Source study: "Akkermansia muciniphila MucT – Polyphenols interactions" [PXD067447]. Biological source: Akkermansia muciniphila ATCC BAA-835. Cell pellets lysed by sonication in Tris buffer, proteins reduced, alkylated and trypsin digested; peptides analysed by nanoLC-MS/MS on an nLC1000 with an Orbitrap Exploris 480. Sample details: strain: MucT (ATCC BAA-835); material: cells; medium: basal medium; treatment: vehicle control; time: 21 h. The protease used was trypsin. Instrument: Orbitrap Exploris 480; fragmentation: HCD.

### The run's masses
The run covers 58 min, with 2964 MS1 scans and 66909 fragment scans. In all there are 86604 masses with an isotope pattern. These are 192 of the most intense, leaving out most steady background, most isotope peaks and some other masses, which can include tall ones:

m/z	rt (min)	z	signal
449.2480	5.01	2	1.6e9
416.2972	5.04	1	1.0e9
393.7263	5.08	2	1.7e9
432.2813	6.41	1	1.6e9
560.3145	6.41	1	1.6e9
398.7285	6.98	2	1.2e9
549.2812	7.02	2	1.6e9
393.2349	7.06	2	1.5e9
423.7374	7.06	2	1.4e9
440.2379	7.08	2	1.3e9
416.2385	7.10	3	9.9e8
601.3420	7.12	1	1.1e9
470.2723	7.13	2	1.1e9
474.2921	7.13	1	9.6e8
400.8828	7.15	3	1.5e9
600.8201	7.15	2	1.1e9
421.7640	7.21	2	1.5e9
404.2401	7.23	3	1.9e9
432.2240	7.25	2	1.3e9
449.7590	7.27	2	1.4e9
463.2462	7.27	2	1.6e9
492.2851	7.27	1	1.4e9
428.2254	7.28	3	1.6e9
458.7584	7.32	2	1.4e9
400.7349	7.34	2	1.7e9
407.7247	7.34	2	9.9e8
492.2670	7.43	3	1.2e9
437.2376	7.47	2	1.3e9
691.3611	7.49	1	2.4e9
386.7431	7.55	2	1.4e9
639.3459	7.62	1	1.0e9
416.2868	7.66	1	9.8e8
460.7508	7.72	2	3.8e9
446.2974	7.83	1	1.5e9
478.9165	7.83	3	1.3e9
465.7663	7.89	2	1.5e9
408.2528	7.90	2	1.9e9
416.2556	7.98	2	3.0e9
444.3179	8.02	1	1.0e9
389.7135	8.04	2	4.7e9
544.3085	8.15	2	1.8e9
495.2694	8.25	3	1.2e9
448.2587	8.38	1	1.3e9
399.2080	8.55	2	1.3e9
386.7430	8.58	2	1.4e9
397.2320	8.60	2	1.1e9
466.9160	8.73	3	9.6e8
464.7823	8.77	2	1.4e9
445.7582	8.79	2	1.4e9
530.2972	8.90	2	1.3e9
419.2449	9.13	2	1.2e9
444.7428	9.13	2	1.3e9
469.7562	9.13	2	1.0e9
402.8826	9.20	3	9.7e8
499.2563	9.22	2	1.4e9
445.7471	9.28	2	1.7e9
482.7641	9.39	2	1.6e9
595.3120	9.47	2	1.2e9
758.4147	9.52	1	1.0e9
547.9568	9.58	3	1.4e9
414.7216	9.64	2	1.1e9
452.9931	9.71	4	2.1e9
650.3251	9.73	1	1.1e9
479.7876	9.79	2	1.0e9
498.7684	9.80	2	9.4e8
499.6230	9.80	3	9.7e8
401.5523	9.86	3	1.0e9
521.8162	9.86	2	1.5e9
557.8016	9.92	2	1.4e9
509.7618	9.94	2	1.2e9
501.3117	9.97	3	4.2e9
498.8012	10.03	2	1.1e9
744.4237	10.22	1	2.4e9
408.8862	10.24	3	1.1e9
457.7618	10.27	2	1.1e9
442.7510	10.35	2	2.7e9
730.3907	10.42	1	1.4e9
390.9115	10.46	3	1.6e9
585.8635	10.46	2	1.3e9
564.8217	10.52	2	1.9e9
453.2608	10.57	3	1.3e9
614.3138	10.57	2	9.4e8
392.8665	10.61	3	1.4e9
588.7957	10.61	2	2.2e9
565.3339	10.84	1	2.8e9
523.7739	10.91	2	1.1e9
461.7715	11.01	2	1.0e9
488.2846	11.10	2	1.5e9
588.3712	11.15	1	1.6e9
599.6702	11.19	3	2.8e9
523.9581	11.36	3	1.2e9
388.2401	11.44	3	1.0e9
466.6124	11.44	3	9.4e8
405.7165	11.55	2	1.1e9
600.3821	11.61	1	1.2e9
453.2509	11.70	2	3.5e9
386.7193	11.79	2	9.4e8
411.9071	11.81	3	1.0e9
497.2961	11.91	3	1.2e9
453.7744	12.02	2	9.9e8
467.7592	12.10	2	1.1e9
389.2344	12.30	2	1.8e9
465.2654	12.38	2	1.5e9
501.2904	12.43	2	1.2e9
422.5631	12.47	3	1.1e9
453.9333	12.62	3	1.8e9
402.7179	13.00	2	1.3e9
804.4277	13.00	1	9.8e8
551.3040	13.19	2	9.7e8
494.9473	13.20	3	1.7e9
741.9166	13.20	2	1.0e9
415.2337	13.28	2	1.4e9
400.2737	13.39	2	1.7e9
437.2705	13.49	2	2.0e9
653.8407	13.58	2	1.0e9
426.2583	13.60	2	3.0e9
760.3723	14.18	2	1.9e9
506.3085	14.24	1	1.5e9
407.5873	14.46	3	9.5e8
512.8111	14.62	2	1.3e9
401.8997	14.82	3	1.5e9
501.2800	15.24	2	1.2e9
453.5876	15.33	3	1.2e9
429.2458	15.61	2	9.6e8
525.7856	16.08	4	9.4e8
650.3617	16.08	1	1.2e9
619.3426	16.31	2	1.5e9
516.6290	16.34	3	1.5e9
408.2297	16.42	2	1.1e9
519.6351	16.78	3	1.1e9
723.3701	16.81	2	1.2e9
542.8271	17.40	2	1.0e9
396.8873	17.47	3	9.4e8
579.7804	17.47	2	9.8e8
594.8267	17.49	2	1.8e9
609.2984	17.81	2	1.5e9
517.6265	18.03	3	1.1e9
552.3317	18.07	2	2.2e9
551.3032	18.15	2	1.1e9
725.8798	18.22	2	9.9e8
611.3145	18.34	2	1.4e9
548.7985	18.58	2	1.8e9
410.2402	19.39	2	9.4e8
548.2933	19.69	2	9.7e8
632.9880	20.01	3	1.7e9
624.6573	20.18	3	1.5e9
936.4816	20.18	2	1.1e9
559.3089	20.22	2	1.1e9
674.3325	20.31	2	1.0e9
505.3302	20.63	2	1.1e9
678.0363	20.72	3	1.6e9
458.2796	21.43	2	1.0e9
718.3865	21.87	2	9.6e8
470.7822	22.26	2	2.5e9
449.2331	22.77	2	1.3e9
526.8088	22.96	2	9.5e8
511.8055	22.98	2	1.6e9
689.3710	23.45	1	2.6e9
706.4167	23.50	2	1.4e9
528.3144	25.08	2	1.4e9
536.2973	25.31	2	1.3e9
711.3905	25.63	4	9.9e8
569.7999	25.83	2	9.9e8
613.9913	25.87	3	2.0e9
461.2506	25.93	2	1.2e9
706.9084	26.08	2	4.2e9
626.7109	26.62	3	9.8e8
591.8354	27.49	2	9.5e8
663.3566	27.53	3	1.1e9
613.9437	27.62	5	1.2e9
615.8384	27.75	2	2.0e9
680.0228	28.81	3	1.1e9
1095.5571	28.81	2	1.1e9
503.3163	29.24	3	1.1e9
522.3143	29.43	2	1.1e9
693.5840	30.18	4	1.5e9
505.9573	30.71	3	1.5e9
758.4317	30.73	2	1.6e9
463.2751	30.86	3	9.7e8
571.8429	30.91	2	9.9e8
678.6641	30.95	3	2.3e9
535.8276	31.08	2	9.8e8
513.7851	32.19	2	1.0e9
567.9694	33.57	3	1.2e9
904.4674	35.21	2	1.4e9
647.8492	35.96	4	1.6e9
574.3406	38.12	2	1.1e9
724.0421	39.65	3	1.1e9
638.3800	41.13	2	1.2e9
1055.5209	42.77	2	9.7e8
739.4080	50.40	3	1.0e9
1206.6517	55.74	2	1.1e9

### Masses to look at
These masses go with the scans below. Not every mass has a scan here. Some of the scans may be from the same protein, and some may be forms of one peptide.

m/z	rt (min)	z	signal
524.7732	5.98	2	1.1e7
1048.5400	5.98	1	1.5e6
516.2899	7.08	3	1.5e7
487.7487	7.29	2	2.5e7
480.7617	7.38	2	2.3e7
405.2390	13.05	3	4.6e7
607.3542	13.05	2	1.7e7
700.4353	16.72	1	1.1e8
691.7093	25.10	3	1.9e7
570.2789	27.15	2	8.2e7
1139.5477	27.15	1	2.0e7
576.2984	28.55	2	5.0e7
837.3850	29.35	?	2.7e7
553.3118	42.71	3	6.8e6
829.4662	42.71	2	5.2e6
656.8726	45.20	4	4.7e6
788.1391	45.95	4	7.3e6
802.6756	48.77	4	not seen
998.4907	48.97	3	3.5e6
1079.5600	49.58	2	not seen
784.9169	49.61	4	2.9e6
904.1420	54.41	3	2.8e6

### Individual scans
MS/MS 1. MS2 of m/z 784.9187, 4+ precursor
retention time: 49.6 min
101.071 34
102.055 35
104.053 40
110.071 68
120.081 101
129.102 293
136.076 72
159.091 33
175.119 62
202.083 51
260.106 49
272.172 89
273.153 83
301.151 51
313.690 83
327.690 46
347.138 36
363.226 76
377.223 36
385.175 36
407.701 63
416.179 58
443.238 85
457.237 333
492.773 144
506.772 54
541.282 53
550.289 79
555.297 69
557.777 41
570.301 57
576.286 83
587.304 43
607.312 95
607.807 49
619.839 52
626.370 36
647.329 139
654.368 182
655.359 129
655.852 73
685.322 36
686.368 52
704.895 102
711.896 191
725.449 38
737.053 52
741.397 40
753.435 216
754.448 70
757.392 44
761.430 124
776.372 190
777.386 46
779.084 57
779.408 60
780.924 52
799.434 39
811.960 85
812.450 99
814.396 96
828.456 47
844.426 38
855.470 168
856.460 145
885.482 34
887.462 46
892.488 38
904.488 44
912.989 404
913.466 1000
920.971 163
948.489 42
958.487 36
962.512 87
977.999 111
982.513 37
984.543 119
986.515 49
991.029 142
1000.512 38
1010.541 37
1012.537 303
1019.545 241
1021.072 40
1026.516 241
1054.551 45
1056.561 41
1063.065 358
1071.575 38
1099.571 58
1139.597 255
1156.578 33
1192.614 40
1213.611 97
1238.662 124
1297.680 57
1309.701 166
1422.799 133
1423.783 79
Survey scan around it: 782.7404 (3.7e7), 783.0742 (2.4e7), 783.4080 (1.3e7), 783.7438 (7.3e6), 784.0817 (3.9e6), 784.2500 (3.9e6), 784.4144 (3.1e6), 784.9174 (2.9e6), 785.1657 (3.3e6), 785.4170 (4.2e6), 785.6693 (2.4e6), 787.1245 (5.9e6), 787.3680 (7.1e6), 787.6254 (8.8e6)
Peak assignments:
  175.12 y1 +R
  576.29 y5
  647.33 y6 +A
  776.37 y7 +E
  1026.52 y9 +LH
  1139.60 y10 +L
  570.30 y10^2+
  1238.66 y11 +V
  619.84 y11^2+
  1309.70 y12 +A
  655.36 y12^2+
  1422.80 y13 +L
  711.90 y13^2+
  761.43 y14^2+ +V
  811.96 y15^2+ +T
  855.47 y16^2+ +S
  912.99 y17^2+ +D
  962.51 y18^2+ +V
  991.03 y19^2+ +G
  1019.55 y20^2+ +G
  1063.07 y21^2+ +S
  1192.61 y24^2+ +CGV
  555.30 b5
  654.37 b6 +V
  327.69 b6^2+
  753.44 b7 +V
  377.22 b7^2+
  856.46 b8 +C
  913.47 b9 +G
  457.24 b9^2+
  1012.54 b10 +V
  506.77 b10^2+
  1099.57 b11 +S
  550.29 b11^2+
  1156.58 b12 +G
  1213.61 b13 +G
  607.31 b13^2+
  904.49 y17-NH3^2+
  982.51 y19-NH3^2+
  1010.54 y20-H2O^2+
  1054.55 y21-NH3^2+
  541.28 b11-H2O^2+
  129.10 a2
  626.37 a6
  828.46 a8
  984.54 a10
  1071.58 a11
  202.08 internal SGG
  260.11 internal VCG
  301.15 internal GVSG
  347.14 internal CGVS
  101.07 imm. Q
  102.06 imm. E
  104.05 imm. M
  110.07 imm. H
Putative IDs:
#1 VGNRQVVCGVSGGVDSTVLAVLLHEAGVNMR [99%]
Protein: GMP synthase (glutamine-hydrolyzing) (Amuc_0738, B2UQ39)

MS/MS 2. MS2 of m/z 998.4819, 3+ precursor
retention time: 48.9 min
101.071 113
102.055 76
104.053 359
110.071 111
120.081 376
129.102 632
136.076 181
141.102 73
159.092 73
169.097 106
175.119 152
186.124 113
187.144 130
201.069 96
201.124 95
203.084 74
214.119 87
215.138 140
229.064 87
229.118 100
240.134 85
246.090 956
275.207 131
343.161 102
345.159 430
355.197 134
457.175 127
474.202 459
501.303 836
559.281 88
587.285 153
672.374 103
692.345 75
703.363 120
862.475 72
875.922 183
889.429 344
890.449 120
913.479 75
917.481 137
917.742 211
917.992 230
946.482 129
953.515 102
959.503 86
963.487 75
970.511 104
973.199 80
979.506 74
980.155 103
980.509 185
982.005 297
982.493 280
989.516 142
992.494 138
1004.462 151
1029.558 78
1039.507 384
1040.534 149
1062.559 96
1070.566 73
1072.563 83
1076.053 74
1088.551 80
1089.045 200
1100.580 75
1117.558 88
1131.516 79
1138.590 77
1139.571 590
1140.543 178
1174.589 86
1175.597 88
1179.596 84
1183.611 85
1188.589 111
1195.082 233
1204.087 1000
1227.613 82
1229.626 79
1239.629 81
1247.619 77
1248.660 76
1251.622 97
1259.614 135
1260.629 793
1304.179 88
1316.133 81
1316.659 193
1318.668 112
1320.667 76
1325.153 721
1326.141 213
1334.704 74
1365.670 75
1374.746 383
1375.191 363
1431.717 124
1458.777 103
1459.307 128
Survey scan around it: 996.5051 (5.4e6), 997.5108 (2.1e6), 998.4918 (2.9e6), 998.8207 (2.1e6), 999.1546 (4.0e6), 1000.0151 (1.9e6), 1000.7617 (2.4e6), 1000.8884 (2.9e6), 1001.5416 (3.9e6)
Peak assignments:
  275.21 y2 +KK
  501.30 y4 +PE
  703.36 y6 +SD
  889.43 y8 +GE
  1004.46 y9 +D
  1117.56 y10 +L
  559.28 y10^2+
  1188.59 y11 +A
  1259.61 y12 +A
  946.48 y17^2+
  982.01 y18^2+ +A
  1039.51 y19^2+ +D
  1089.05 y20^2+ +V
  1139.57 y21^2+ +T
  1204.09 y22^2+ +E
  1260.63 y23^2+ +I
  1325.15 y24^2+ +E
  1431.72 y26^2+ +NV
  246.09 b2 +MN
  345.16 b3 +V
  474.20 b4 +E
  587.29 b5 +I
  129.10 y1-H2O
  1195.08 y22-H2O^2+
  1251.62 y23-H2O^2+
  1316.13 y24-H2O^2+
  1316.66 y24-NH3^2+
  1365.67 y25-H2O^2+
  229.06 b2-NH3
  457.18 b4-NH3
  992.49 p-H2O^3+
  186.12 internal NV-CO
  201.12 internal TV
  214.12 internal NV
  229.12 internal VE
  343.16 internal NVE
  355.20 internal PEK
  102.06 imm. E
  104.05 imm. M
  120.08 imm. F
Putative IDs:
#1 MNVEIETVDASERFLAALDGESDPEKK [99%]
Protein: GMP synthase (glutamine-hydrolyzing) (Amuc_0738, B2UQ39)

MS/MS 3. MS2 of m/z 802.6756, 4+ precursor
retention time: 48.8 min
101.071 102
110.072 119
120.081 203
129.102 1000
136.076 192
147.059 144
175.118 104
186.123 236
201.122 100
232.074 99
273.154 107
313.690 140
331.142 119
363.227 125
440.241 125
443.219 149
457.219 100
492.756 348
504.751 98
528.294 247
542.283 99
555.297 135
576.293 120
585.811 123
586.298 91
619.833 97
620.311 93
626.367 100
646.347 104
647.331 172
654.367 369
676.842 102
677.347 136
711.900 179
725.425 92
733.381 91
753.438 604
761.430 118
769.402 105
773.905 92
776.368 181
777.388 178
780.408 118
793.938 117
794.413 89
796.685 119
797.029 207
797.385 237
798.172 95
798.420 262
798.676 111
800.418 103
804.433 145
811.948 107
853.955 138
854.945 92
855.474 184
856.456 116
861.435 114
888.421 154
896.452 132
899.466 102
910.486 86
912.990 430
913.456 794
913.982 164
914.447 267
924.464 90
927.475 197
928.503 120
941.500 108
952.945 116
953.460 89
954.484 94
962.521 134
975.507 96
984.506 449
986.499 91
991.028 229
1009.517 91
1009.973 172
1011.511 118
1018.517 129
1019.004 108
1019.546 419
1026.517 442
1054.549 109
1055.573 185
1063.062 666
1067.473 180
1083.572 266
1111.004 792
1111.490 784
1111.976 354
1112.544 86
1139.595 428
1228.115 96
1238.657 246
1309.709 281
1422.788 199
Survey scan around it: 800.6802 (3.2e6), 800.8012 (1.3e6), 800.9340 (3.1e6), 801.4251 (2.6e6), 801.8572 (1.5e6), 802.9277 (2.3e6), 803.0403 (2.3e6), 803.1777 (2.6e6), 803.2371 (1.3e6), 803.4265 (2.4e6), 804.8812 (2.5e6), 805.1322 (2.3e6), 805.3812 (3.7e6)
Compared with scan 1, this peptide measures about 71.03 Da heavier. Recurring here: scan 1's y14^2+, y15^2+, y16^2+, y17^2+, y18^2+, y19^2+, y20^2+ and y21^2+. Moved by the same mass, divided by the ion's charge: scan 1's b8 to 927.48, b9 to 984.51, b9^2+ to 492.76, b10 to 1083.57, b10^2+ to 542.28.
Peak assignments:
  175.12 y1 +R
  576.29 y5
  647.33 y6 +A
  776.37 y7 +E
  457.22 y8^2+ +H
  1026.52 y9 +L
  1139.60 y10 +L
  1238.66 y11 +V
  619.83 y11^2+
  1309.71 y12 +A
  1422.79 y13 +L
  711.90 y13^2+
  761.43 y14^2+ +V
  811.95 y15^2+ +T
  855.47 y16^2+ +S
  912.99 y17^2+ +D
  962.52 y18^2+ +V
  991.03 y19^2+ +G
  1019.55 y20^2+ +G
  1063.06 y21^2+ +S
  1228.12 y24^2+ +C[Propionamide]GV
  555.30 b5
  654.37 b6 +V
  753.44 b7 +V
  927.48 b8 +C[Propionamide]
  984.51 b9 +G
  492.76 b9^2+
  1083.57 b10 +V
  542.28 b10^2+
  585.81 b11^2+ +S
  504.75 y9-H2O^2+
  646.35 y12-H2O^2+
  1054.55 y21-NH3^2+
  129.10 a2
  1055.57 a10
  798.17 p-H2O^4+
  798.42 p-NH3^4+
  201.12 internal TV
  232.07 internal C[Propionamide]G
  331.14 internal VC[Propionamide]G
  101.07 imm. Q
  110.07 imm. H
  798.68 p-NH3^4+ 13C
Putative IDs:
#1 VGNRQVVC[Propionamide]GVSGGVDSTVLAVLLHEAGVNMR [75%]
Protein: GMP synthase (glutamine-hydrolyzing) (Amuc_0738, B2UQ39), if the peptide is right

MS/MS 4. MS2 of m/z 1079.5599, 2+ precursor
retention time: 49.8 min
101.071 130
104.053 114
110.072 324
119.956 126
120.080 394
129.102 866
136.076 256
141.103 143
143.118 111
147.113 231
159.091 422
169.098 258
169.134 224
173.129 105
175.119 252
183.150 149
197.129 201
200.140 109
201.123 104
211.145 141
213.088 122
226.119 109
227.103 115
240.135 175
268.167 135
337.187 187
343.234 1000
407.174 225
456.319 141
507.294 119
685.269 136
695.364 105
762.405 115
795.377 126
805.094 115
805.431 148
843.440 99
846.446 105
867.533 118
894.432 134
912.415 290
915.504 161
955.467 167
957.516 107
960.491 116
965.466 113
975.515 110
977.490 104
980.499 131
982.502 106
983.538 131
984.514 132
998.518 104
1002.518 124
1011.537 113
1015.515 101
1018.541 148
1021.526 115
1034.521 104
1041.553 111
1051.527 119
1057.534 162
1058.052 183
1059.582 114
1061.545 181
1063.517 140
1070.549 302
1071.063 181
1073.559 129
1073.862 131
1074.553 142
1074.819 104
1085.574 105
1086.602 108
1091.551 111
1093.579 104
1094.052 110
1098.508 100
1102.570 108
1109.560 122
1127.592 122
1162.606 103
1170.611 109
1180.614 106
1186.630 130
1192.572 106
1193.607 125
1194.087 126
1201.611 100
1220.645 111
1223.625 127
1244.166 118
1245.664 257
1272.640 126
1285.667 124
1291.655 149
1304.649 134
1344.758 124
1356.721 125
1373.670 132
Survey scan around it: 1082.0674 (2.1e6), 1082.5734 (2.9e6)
Peak assignments:
  147.11 y1 +K
  343.23 y3 +PV
  456.32 y4 +I
  1344.76 y12
  407.17 b3 +YGW
  685.27 b5 +YD
  912.42 b7 +KV
  1098.51 b8 +W
  129.10 y1-H2O
  960.49 y16-NH3^2+
  894.43 b7-H2O
  1070.55 p-NH3^2+
  101.07 imm. Q
  136.08 imm. Y
  159.09 imm. W
Putative IDs:
#1 YGWYDKVWQAYAGLIPVK picked at isotope +1 [70%]
Protein: GMP synthase (glutamine-hydrolyzing) (Amuc_0738, B2UQ39), if the peptide is right

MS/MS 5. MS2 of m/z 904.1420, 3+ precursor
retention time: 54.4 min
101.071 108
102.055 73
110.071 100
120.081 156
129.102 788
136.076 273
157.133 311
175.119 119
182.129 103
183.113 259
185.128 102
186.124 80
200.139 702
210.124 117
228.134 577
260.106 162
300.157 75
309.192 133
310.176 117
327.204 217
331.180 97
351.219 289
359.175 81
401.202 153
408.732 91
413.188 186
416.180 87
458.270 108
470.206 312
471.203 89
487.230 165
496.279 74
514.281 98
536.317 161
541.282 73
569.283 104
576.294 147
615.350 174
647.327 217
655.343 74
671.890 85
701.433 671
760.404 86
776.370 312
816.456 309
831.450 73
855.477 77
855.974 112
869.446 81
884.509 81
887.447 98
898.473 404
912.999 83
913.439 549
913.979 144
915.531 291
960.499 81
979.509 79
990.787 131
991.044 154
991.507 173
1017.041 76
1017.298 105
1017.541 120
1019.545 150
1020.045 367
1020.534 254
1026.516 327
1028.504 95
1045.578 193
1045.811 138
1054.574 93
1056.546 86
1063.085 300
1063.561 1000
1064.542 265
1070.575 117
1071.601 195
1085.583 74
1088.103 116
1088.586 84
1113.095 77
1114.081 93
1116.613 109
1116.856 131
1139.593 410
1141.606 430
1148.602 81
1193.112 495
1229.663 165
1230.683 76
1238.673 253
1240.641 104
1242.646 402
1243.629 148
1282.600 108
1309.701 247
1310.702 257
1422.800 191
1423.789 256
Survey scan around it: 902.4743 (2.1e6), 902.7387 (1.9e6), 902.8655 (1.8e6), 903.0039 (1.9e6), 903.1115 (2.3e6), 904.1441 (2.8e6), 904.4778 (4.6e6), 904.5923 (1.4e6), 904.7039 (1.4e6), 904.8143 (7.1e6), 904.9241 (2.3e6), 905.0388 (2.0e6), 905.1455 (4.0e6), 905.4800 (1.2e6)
Against scan 1, the neutral mass is about 426.24 Da lighter. Recurring here: that scan's y10, y11, y12, y13, y16^2+, y17^2+, y19^2+ and y20^2+. Moved by the same mass: scan 1's b9 to 487.23 (b5 here).
Peak assignments:
  175.12 y1 +R
  576.29 y5
  647.33 y6 +A
  776.37 y7 +E
  913.44 y8 +H
  1026.52 y9 +L
  1139.59 y10 +L
  1238.67 y11 +V
  1309.70 y12 +A
  655.34 y12^2+
  1422.80 y13 +L
  855.48 y16^2+ +STV
  913.00 y17^2+ +D
  991.04 y19^2+ +GV
  1019.55 y20^2+ +G
  228.13 b2 +QV
  327.20 b3 +V
  487.23 b5 +CG
  210.12 b2-H2O
  309.19 b3-H2O
  310.18 b3-NH3
  413.19 b4-NH3
  470.21 b5-NH3
  569.28 b6-NH3
  101.07 a1
  200.14 a2
  898.47 p-NH3^3+
  260.11 internal VCG
  359.18 internal VVCG
  102.06 imm. E
  110.07 imm. H
  855.97 y16^2+ 13C
  1310.70 y12 13C
Putative IDs:
#1 QVVCGVSGGVDSTVLAVLLHEAGVNMR [99%]
Protein: GMP synthase (glutamine-hydrolyzing) (Amuc_0738, B2UQ39)

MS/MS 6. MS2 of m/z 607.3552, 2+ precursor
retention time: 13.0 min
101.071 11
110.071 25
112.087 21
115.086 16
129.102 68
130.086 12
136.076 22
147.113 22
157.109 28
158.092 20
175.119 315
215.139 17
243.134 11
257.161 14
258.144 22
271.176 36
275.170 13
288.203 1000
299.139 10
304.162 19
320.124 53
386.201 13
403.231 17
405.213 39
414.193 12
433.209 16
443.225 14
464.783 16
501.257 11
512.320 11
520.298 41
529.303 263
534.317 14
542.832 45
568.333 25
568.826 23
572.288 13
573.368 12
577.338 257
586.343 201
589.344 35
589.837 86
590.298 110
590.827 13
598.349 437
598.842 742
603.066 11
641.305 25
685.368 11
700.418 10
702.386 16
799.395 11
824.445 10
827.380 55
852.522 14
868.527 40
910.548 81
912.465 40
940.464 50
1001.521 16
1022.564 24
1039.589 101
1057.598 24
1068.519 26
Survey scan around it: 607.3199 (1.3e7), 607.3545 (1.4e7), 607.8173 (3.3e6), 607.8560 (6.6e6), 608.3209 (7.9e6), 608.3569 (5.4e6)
Peak assignments:
  175.12 y1 +R
  304.16 y2 +E
  702.39 y5 +EIR
  542.83 y8^2+ +LIR
  243.13 b2 +EL
  512.32 b4 +IR
  910.55 b7 +EIR
  1039.59 b8 +E
  520.30 b8^2+
  157.11 y1-H2O
  158.09 y1-NH3
  685.37 y5-NH3
  534.32 y8-NH3^2+
  1022.56 b8-NH3
  215.14 a2
  598.35 p-H2O^2+
  598.84 p-NH3^2+
  112.09 imm. R-NH3
Putative IDs:
#1 ELIREIRER [95%]
Protein: GMP synthase (glutamine-hydrolyzing) (Amuc_0738, B2UQ39)
Probable second peptide in the scan: GRPGGSEWIQK (2+, m/z 607.82): y1 147.11, y2 275.17, b7 641.31, b8 827.38, b9 940.46, b10 1068.52

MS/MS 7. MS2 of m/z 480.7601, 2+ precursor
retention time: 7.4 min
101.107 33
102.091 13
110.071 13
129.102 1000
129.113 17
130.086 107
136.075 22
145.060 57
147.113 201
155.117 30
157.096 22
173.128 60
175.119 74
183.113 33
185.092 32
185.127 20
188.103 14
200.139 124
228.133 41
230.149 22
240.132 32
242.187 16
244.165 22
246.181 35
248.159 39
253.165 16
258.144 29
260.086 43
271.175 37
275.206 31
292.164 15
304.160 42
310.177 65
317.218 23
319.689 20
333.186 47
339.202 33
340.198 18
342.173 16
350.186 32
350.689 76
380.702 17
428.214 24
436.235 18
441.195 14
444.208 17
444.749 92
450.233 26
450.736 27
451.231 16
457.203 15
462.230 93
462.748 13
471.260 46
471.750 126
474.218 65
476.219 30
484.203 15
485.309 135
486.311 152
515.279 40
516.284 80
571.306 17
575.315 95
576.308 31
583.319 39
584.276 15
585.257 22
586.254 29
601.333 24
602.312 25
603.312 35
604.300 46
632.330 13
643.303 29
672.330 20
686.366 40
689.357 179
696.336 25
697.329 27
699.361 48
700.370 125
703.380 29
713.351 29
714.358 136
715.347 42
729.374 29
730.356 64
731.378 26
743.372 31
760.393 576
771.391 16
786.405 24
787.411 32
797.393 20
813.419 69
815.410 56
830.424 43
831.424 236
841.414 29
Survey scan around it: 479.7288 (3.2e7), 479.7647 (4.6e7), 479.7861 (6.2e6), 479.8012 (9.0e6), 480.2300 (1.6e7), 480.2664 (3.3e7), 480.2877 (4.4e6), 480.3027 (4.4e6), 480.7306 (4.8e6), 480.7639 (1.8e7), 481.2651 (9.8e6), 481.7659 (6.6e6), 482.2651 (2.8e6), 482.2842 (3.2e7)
Peak assignments:
  175.12 y1 +R
  304.16 y2 +E
  476.22 y4 +GD
  604.30 y5 +K
  703.38 y6 +V
  760.39 y7 +G
  380.70 y7^2+
  258.14 b3 +TVG
  485.31 b5 +VK
  786.41 b8 +GDE
  743.37 y7-NH3
  183.11 b2-H2O
  240.13 b3-H2O
  339.20 b4-H2O
  173.13 a2
  230.15 a3
  471.75 p-H2O^2+
  101.11 imm. K
  129.11 imm. R
Putative IDs:
#1 TVGVKGDER [99%]
Protein: GMP synthase (glutamine-hydrolyzing) (Amuc_0738, B2UQ39)
Probable second peptide in the scan: KTEDPAAVK (2+, m/z 479.76): y1 147.11, y2 246.18, y3 317.22, b4 474.22, b7 713.35, y7 729.37, y8 830.42

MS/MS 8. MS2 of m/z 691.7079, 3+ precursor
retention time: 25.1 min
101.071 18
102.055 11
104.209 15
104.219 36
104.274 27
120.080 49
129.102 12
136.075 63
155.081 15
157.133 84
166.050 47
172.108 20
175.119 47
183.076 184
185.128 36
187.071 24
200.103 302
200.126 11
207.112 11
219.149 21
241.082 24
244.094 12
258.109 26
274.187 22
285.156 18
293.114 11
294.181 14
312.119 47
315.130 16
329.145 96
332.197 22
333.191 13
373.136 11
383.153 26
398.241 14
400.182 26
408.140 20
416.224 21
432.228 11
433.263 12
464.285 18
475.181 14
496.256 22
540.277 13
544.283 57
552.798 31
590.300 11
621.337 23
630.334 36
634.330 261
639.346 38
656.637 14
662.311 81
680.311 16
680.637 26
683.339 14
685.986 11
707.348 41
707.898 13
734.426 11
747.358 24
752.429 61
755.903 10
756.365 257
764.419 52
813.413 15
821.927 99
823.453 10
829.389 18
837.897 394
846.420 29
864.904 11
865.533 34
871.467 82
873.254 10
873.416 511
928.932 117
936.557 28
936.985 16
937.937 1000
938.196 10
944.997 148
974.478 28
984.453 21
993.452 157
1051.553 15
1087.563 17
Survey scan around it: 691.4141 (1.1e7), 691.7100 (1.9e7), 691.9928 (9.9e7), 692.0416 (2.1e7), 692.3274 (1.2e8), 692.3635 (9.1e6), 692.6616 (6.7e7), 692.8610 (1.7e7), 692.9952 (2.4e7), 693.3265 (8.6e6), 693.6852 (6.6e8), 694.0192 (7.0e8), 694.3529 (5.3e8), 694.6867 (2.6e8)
Peak assignments:
  175.12 y1 +R
  274.19 y2 +V
  764.42 y13^2+
  821.93 y14^2+ +D
  871.47 y15^2+ +V
  945.00 y16^2+ +F
  630.33 y16^3+
  185.13 b2 +AI
  332.20 b3 +F
  755.90 y13-NH3^2+
  813.41 b8-NH3
  157.13 a2
  102.06 imm. E
  120.08 imm. F
Putative IDs:
#1 AIFVDNGLLRKNEAEEVR [90%]
Protein: GMP synthase (glutamine-hydrolyzing) (Amuc_0738, B2UQ39)
Probable second peptide in the scan: TSHITVILADQEG (2+, m/z 692.36): b5 540.28, b6 639.35, b7 752.43, b9 936.56

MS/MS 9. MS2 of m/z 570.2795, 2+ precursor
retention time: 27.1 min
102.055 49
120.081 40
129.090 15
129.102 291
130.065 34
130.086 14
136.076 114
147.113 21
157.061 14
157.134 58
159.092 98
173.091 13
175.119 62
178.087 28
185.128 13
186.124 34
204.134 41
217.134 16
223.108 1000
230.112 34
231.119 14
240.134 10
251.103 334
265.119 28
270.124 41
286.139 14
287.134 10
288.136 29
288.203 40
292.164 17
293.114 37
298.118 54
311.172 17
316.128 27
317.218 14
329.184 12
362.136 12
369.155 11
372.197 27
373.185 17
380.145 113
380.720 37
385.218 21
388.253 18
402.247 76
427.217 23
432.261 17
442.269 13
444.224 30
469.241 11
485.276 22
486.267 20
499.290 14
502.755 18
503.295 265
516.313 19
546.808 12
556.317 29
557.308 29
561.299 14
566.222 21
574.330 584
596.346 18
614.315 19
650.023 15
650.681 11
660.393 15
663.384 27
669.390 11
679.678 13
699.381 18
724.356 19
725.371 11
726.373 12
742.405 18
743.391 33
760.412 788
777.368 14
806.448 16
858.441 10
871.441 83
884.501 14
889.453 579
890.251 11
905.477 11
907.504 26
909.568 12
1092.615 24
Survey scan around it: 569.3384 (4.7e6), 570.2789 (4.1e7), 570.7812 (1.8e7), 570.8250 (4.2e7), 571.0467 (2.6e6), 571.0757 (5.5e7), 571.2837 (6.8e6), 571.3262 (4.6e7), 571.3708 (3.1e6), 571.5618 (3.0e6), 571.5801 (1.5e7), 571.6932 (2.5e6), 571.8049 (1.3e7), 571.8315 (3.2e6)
Peak assignments:
  175.12 y1 +R
  288.20 y2 +L
  402.25 y3 +N
  503.30 y4 +T
  574.33 y5 +A
  760.41 y6 +W
  889.45 y7 +E
  251.10 b2 +SY
  380.15 b3 +E
  566.22 b4 +W
  385.22 y3-NH3
  486.27 y4-NH3
  556.32 y5-H2O
  557.31 y5-NH3
  742.41 y6-H2O
  743.39 y6-NH3
  372.20 y6-NH3^2+
  871.44 y7-H2O
  362.14 b3-H2O
  223.11 a2
  173.09 internal AT
  265.12 internal YE-CO
  287.13 internal ATN
  288.14 internal EW-CO
  293.11 internal YE
  298.12 internal EW-H2O
  311.17 internal TNL-H2O
  316.13 internal EW
  329.18 internal TNL
  102.06 imm. E
  136.08 imm. Y
  159.09 imm. W
Putative IDs:
#1 SYEWATNLR [99%]
Protein: GMP synthase (glutamine-hydrolyzing) (Amuc_0738, B2UQ39)

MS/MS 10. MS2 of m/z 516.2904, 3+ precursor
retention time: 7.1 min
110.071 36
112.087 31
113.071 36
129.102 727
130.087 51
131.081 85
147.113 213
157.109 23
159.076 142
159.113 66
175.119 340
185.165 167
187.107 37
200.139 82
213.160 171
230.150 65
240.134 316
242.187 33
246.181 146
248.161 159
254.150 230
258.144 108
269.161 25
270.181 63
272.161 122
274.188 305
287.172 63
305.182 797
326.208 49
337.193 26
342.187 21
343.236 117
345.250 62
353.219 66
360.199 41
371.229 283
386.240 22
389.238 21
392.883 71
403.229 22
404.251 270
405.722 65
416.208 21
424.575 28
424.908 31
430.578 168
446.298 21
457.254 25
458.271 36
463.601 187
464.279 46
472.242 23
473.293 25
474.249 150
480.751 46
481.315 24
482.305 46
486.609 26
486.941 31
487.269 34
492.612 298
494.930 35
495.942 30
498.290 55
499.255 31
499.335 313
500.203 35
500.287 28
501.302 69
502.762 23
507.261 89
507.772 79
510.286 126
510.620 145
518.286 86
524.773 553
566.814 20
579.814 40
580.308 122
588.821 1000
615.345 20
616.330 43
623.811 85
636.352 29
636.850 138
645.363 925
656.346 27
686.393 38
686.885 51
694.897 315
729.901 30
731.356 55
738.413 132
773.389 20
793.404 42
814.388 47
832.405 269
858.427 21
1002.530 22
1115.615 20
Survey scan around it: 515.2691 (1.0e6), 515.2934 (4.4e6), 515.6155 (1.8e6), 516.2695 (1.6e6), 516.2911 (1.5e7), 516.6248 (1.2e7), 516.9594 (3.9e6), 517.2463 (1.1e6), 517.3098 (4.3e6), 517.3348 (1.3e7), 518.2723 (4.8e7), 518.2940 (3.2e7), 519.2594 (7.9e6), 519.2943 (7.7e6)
Peak assignments:
  175.12 y1 +R
  403.23 y3 +VE
  337.19 y5^2+ +NR
  405.72 y6^2+ +H
  474.25 y7^2+ +H
  524.77 y8^2+ +T
  588.82 y9^2+ +K
  645.36 y10^2+ +I
  430.58 y10^3+
  694.90 y11^2+ +V
  463.60 y11^3+
  738.41 y12^2+ +S
  492.61 y12^3+
  159.08 b2 +AS
  258.14 b3 +V
  371.23 b4 +I
  157.11 y1-H2O
  656.35 y5-NH3
  793.40 y6-NH3
  579.81 y9-H2O^2+
  580.31 y9-NH3^2+
  636.35 y10-H2O^2+
  636.85 y10-NH3^2+
  729.90 y12-NH3^2+
  240.13 b3-H2O
  353.22 b4-H2O
  481.32 b5-H2O
  131.08 a2
  230.15 a3
  343.24 a4
  510.29 p-H2O^3+
  159.11 internal SV-CO
  185.17 internal VI-CO
  187.11 internal SV
  213.16 internal VI
  242.19 internal IK
  110.07 imm. H
  112.09 imm. R-NH3
  510.62 p-H2O^3+ 13C
Putative IDs:
#1 ASVIKTHHNRVER [99%]
Protein: GMP synthase (glutamine-hydrolyzing) (Amuc_0738, B2UQ39)

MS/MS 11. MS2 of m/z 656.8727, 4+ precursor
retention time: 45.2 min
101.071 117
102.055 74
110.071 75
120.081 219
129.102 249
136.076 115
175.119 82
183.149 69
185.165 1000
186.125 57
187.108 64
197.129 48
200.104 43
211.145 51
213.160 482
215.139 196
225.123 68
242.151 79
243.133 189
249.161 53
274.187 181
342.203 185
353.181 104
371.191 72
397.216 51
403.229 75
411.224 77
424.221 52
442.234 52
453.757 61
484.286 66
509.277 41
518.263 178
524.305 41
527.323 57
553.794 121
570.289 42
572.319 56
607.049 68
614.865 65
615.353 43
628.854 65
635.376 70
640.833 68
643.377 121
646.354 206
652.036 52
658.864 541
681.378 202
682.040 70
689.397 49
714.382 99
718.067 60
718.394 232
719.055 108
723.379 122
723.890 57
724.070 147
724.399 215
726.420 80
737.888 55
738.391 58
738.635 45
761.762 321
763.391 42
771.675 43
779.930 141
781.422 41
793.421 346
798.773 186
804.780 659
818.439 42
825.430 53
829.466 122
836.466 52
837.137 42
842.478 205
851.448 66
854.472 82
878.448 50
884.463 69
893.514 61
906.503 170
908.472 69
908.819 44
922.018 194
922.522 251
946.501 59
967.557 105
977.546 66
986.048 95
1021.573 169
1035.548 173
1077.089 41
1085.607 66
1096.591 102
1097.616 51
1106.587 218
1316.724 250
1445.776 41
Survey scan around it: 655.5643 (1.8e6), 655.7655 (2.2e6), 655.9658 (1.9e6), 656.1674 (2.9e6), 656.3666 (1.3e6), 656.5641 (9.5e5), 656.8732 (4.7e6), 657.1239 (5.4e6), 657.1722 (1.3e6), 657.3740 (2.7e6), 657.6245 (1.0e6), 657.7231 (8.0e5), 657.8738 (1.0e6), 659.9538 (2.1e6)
Peak assignments:
  175.12 y1 +R
  274.19 y2 +V
  403.23 y3 +E
  518.26 y4 +D
  646.35 y5 +K
  793.42 y6 +F
  397.22 y6^2+
  906.50 y7 +L
  453.76 y7^2+
  1035.55 y8 +E
  1106.59 y9 +A
  553.79 y9^2+
  1316.72 y11 +PL
  658.86 y11^2+
  1445.78 y12 +E
  723.38 y12^2+
  779.93 y13^2+ +L
  829.47 y14^2+ +V
  893.51 y15^2+ +K
  922.02 y16^2+ +G
  986.05 y17^2+ +Q
  1021.57 y18^2+ +A
  681.38 y18^3+
  1085.61 y19^2+ +Q
  724.07 y19^3+
  761.76 y20^3+ +L
  804.78 y21^3+ +E
  842.48 y22^3+ +L
  213.16 b2 +VL
  342.20 b3 +E
  967.56 b9
  484.29 b9^2+
  509.28 y8-H2O^2+
  714.38 y12-H2O^2+
  977.55 y17-NH3^2+
  1077.09 y19-NH3^2+
  185.17 a2
  183.15 internal PL-CO
  186.13 internal GK
  200.10 internal QA
  211.15 internal PL
  215.14 internal LE-CO
  225.12 internal LE-H2O
  242.15 internal LQ
  243.13 internal LE
  353.18 internal ELQ-H2O
  371.19 internal ELQ
  411.22 internal EPLA
  442.23 internal ELQA
  101.07 imm. Q
  102.06 imm. E
  120.08 imm. F
  724.40 y19^3+ 13C
  922.52 y16^2+ 13C
Putative IDs:
#1 VLELQAQGKVLEPLAELFKDEVR [99%]
Protein: GMP synthase (glutamine-hydrolyzing) (Amuc_0738, B2UQ39)

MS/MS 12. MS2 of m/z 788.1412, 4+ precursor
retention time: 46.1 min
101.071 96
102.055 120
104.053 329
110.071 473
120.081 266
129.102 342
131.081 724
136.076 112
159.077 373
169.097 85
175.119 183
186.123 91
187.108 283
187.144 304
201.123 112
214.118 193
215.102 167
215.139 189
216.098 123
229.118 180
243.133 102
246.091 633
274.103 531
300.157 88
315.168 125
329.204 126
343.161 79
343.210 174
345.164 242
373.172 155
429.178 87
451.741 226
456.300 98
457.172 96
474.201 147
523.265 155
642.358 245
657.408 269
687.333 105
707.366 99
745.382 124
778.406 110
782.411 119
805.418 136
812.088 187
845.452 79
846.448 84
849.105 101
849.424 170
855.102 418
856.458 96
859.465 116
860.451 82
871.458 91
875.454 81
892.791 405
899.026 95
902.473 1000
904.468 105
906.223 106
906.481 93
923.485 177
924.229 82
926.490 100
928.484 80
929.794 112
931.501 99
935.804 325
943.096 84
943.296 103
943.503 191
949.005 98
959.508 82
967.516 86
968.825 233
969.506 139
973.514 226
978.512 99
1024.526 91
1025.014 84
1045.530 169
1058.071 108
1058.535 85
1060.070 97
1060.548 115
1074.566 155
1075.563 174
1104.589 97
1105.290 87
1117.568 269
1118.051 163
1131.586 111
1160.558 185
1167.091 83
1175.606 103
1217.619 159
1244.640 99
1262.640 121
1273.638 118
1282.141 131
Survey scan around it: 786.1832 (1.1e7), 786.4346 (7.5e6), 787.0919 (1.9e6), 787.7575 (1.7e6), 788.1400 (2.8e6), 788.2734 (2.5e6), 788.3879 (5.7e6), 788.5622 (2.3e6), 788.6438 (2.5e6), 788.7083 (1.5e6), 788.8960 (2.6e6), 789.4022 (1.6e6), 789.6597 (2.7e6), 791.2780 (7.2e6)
Against scan 2, the neutral mass is about 156.11 Da heavier. Shared peaks include that scan's b2, b3 and b4. Shifted by that mass, divided by the ion's charge: scan 2's y4 to 657.41 (y5 here), y6 to 859.47 (y7 here), y8 to 1045.53 (y9 here), y9 to 1160.56 (y10 here), y17^2+ to 1024.53 (y18^2+ here).
Peak assignments:
  175.12 y1 +R
  657.41 y5
  329.20 y5^2+
  859.47 y7 +SD
  1045.53 y9 +GE
  523.27 y9^2+
  1160.56 y10 +D
  1273.64 y11 +L
  1024.53 y18^2+
  1117.57 y20^2+ +DA
  745.38 y20^3+
  1167.09 y21^2+ +V
  778.41 y21^3+
  1217.62 y22^2+ +T
  812.09 y22^3+
  1282.14 y23^2+ +E
  855.10 y23^3+
  892.79 y24^3+ +I
  935.80 y25^3+ +E
  968.83 y26^3+ +V
  246.09 b2 +MN
  345.16 b3 +V
  474.20 b4 +E
  457.17 b4-NH3
  274.10 internal DAS
  300.16 internal ALD
  343.16 internal NVE
  373.17 internal VDAS
  102.06 imm. E
  104.05 imm. M
  120.08 imm. F
Putative IDs:
#1 MNVEIETVDASERFLAALDGESDPEKKR [99%]
Protein: GMP synthase (glutamine-hydrolyzing) (Amuc_0738, B2UQ39)

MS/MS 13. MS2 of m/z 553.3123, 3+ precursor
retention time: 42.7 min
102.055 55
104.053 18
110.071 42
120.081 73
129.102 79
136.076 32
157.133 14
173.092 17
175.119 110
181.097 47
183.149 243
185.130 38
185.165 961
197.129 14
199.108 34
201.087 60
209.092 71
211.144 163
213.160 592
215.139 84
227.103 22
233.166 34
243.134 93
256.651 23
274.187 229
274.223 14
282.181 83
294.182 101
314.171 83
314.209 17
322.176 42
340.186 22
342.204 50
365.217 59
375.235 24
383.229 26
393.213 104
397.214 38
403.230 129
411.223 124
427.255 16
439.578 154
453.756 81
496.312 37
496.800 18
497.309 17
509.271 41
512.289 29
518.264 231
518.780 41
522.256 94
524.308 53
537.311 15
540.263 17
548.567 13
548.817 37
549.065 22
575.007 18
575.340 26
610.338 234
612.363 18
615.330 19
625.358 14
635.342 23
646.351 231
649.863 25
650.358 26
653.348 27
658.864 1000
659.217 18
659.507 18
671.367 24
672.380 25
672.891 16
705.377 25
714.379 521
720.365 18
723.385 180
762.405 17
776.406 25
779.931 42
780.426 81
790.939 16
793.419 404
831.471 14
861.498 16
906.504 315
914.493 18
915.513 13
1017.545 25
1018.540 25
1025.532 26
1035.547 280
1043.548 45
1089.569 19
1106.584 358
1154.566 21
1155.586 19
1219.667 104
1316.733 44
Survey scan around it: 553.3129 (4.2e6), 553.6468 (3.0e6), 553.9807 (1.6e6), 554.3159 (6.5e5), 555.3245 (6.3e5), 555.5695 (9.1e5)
Against scan 11, this peptide measures about 966.55 Da lighter. Shared peaks include that scan's y6^2+, y7, y7^2+, y8, y9, y11^2+, y12^2+ and y13^2+. Moved by the same mass, divided by the ion's charge: scan 11's y20^3+ to 439.58 (y11^3+ here).
Peak assignments:
  175.12 y1 +R
  274.19 y2 +V
  403.23 y3 +E
  646.35 y5 +KD
  793.42 y6 +F
  397.21 y6^2+
  906.50 y7 +L
  453.76 y7^2+
  1035.55 y8 +E
  1106.58 y9 +A
  1219.67 y10 +L
  610.34 y10^2+
  658.86 y11^2+ +P
  439.58 y11^3+
  723.39 y12^2+ +E
  779.93 y13^2+ +L
  213.16 b2 +VL
  342.20 b3 +E
  1017.55 y8-H2O
  509.27 y8-H2O^2+
  649.86 y11-H2O^2+
  714.38 y12-H2O^2+
  185.17 a2
  314.21 a3
  157.13 internal LA-CO
  173.09 internal AE-CO
  183.15 internal PL-CO
  185.13 internal LA
  199.11 internal EP-CO
  201.09 internal AE
  209.09 internal EP-H2O
  211.14 internal PL
  215.14 internal LE-CO
  227.10 internal EP
  243.13 internal LE
  282.18 internal PLA
  314.17 internal LAE
  322.18 internal LEP-H2O
  340.19 internal LEP
  411.22 internal EPLA
  427.26 internal LAEL
  524.31 internal PLAEL
  102.06 imm. E
  120.08 imm. F
  1018.54 y8-H2O 13C
Putative IDs:
#1 VLEPLAELFKDEVR [99%]
Protein: GMP synthase (glutamine-hydrolyzing) (Amuc_0738, B2UQ39)

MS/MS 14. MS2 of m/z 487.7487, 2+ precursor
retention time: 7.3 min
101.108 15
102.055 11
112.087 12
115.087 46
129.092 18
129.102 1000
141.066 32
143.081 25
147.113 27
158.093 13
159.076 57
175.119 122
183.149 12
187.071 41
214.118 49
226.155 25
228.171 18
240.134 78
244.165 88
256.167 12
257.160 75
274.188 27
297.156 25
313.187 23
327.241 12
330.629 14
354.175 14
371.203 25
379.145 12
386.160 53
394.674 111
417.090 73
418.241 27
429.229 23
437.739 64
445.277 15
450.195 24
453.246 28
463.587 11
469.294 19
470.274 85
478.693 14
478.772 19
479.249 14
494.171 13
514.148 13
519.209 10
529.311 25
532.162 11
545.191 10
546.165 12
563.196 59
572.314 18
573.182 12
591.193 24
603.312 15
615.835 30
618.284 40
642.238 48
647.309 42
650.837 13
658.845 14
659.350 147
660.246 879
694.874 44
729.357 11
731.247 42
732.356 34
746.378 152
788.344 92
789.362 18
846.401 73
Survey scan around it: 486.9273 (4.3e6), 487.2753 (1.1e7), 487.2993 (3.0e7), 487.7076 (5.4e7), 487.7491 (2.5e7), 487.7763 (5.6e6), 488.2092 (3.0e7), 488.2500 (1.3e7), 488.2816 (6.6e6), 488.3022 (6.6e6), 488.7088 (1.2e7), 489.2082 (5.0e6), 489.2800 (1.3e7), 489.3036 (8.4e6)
Peak assignments:
  175.12 y1 +R
  274.19 y2 +V
  603.31 y5 +AEE
  732.36 y6 +E
  846.40 y7 +N
  158.09 y1-NH3
  257.16 y2-NH3
  354.18 b3-H2O
  101.11 a1
  102.06 imm. E
  112.09 imm. R-NH3
Putative IDs:
#1 KNEAEEVR [90%]
Protein: GMP synthase (glutamine-hydrolyzing) (Amuc_0738, B2UQ39)

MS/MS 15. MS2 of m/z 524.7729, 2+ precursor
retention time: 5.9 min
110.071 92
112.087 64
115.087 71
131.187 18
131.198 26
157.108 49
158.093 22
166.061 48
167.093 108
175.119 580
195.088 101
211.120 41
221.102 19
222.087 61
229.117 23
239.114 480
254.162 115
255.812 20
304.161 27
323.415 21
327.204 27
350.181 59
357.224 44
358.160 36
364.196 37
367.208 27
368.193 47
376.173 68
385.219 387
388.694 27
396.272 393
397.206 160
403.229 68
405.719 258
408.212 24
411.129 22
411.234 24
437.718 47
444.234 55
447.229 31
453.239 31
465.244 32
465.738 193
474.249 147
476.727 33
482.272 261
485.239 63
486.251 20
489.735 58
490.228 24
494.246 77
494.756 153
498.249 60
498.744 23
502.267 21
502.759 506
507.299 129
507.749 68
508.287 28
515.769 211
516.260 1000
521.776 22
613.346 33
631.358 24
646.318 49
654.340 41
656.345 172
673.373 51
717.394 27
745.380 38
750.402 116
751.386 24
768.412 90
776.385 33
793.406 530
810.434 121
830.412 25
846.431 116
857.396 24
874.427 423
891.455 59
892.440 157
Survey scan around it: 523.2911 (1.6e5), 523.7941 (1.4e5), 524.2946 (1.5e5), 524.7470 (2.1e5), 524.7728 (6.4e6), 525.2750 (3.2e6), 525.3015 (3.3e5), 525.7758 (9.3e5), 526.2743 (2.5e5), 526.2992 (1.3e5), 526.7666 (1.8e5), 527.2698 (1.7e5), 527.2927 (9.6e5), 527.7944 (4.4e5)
Against scan 10, the neutral mass is about 498.32 Da lighter. Recurring here: scan 10's y1, y3, y6^2+ and y7^2+.
Peak assignments:
  175.12 y1 +R
  304.16 y2 +E
  403.23 y3 +V
  673.37 y5 +NR
  810.43 y6 +H
  405.72 y6^2+
  474.25 y7^2+ +H
  239.11 b2 +TH
  376.17 b3 +H
  646.32 b5 +NR
  745.38 b6 +V
  874.43 b7 +E
  437.72 b7^2+
  157.11 y1-H2O
  158.09 y1-NH3
  385.22 y3-H2O
  656.35 y5-NH3
  793.41 y6-NH3
  397.21 y6-NH3^2+
  465.24 y7-H2O^2+
  465.74 y7-NH3^2+
  221.10 b2-H2O
  358.16 b3-H2O
  857.40 b7-NH3
  211.12 a2
  717.39 a6
  846.43 a7
  515.77 p-H2O^2+
  516.26 p-NH3^2+
  229.12 internal VE
  408.21 internal HNR
  110.07 imm. H
  112.09 imm. R-NH3
Putative IDs:
#1 THHNRVER [99%]
Protein: GMP synthase (glutamine-hydrolyzing) (Amuc_0738, B2UQ39)

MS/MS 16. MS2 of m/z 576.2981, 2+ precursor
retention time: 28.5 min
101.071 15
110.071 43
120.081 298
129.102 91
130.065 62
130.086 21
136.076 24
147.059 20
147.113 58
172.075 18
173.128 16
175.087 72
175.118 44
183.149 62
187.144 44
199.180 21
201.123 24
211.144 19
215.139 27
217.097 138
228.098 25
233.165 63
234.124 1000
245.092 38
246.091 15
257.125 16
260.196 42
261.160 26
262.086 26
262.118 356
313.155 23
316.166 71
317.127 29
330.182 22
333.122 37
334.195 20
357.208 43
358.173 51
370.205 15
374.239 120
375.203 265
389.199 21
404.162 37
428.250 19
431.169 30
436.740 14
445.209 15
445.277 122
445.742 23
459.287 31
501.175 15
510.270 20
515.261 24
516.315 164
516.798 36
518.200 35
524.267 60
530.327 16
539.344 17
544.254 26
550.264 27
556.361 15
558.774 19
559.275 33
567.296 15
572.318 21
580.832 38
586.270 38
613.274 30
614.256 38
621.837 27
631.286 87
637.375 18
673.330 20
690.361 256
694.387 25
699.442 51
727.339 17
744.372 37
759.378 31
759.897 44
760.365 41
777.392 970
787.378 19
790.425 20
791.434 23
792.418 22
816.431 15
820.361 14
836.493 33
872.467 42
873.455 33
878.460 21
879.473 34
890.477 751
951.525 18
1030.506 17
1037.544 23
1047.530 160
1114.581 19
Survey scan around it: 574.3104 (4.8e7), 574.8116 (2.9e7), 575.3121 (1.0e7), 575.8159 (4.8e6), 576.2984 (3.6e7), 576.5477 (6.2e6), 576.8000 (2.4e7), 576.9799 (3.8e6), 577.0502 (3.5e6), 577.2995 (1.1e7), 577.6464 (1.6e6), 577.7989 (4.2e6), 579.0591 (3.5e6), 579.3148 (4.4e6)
Peak assignments:
  147.11 y1 +K
  260.20 y2 +L
  374.24 y3 +N
  445.28 y4 +A
  516.32 y5 +A
  690.36 y6 +C[Propionamide]
  777.39 y7 +S
  389.20 y7^2+
  890.48 y8 +L
  445.74 y8^2+
  1037.54 y9 +F
  262.12 b2 +NF
  375.20 b3 +L
  129.10 y1-H2O
  130.09 y1-NH3
  428.25 y4-NH3
  673.33 y6-NH3
  759.38 y7-H2O
  760.37 y7-NH3
  872.47 y8-H2O
  873.46 y8-NH3
  436.74 y8-H2O^2+
  510.27 y9-H2O^2+
  245.09 b2-NH3
  358.17 b3-NH3
  445.21 b4-NH3
  234.12 a2
  567.30 p-H2O^2+
  173.13 internal LS-CO
  201.12 internal LS
  233.17 internal FL-CO
  246.09 internal C[Propionamide]A
  257.13 internal AAN
  261.16 internal FL
  262.09 internal SC[Propionamide]
  317.13 internal C[Propionamide]AA
  333.12 internal SC[Propionamide]A
  370.21 internal AANL
  404.16 internal SC[Propionamide]AA
  431.17 internal C[Propionamide]AAN
  120.08 imm. F
Putative IDs:
#1 NFLSC[Propionamide]AANLK [90%]
Protein: GMP synthase (glutamine-hydrolyzing) (Amuc_0738, B2UQ39)

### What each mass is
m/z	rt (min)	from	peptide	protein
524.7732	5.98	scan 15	THHNRVER	GMP synthase (glutamine-hydrolyzing) (B2UQ39)
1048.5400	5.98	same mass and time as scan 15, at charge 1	THHNRVER	GMP synthase (glutamine-hydrolyzing) (B2UQ39)
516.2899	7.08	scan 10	ASVIKTHHNRVER	GMP synthase (glutamine-hydrolyzing) (B2UQ39)
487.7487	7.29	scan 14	KNEAEEVR	GMP synthase (glutamine-hydrolyzing) (B2UQ39)
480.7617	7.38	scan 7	TVGVKGDER	GMP synthase (glutamine-hydrolyzing) (B2UQ39)
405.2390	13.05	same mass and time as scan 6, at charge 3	ELIREIRER	GMP synthase (glutamine-hydrolyzing) (B2UQ39)
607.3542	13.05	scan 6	ELIREIRER	GMP synthase (glutamine-hydrolyzing) (B2UQ39)
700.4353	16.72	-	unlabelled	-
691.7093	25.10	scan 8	AIFVDNGLLRKNEAEEVR	GMP synthase (glutamine-hydrolyzing) (B2UQ39)
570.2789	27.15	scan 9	SYEWATNLR	GMP synthase (glutamine-hydrolyzing) (B2UQ39)
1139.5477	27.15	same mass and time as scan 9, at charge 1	SYEWATNLR	GMP synthase (glutamine-hydrolyzing) (B2UQ39)
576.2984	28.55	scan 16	NFLSC[Propionamide]AANLK	GMP synthase (glutamine-hydrolyzing) (B2UQ39)
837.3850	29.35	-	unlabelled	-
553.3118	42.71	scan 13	VLEPLAELFKDEVR	GMP synthase (glutamine-hydrolyzing) (B2UQ39)
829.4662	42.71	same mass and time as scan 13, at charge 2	VLEPLAELFKDEVR	GMP synthase (glutamine-hydrolyzing) (B2UQ39)
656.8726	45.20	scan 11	VLELQAQGKVLEPLAELFKDEVR	GMP synthase (glutamine-hydrolyzing) (B2UQ39)
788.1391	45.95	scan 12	MNVEIETVDASERFLAALDGESDPEKKR	GMP synthase (glutamine-hydrolyzing) (B2UQ39)
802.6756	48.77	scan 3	VGNRQVVC[Propionamide]GVSGGVDSTVLAVLLHEAGVNMR (uncertain)	GMP synthase (glutamine-hydrolyzing) (B2UQ39), if the peptide is right
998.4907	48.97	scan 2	MNVEIETVDASERFLAALDGESDPEKK	GMP synthase (glutamine-hydrolyzing) (B2UQ39)
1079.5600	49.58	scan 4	YGWYDKVWQAYAGLIPVK picked at isotope +1 (uncertain)	GMP synthase (glutamine-hydrolyzing) (B2UQ39), if the peptide is right
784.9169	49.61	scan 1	VGNRQVVCGVSGGVDSTVLAVLLHEAGVNMR	GMP synthase (glutamine-hydrolyzing) (B2UQ39)
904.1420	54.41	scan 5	QVVCGVSGGVDSTVLAVLLHEAGVNMR	GMP synthase (glutamine-hydrolyzing) (B2UQ39)

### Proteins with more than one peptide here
- Scans 1, 2, 5, 6, 7, 8, 9, 10, 11, 12, 13, 14, 15 and 16: 14 peptides of GMP synthase (glutamine-hydrolyzing) (Amuc_0738, B2UQ39). These scans cover residues 182-191, 201-258, 264-291, 332-367 and 438-455 of its 507 residues. Scans 3 and 4 may belong here too.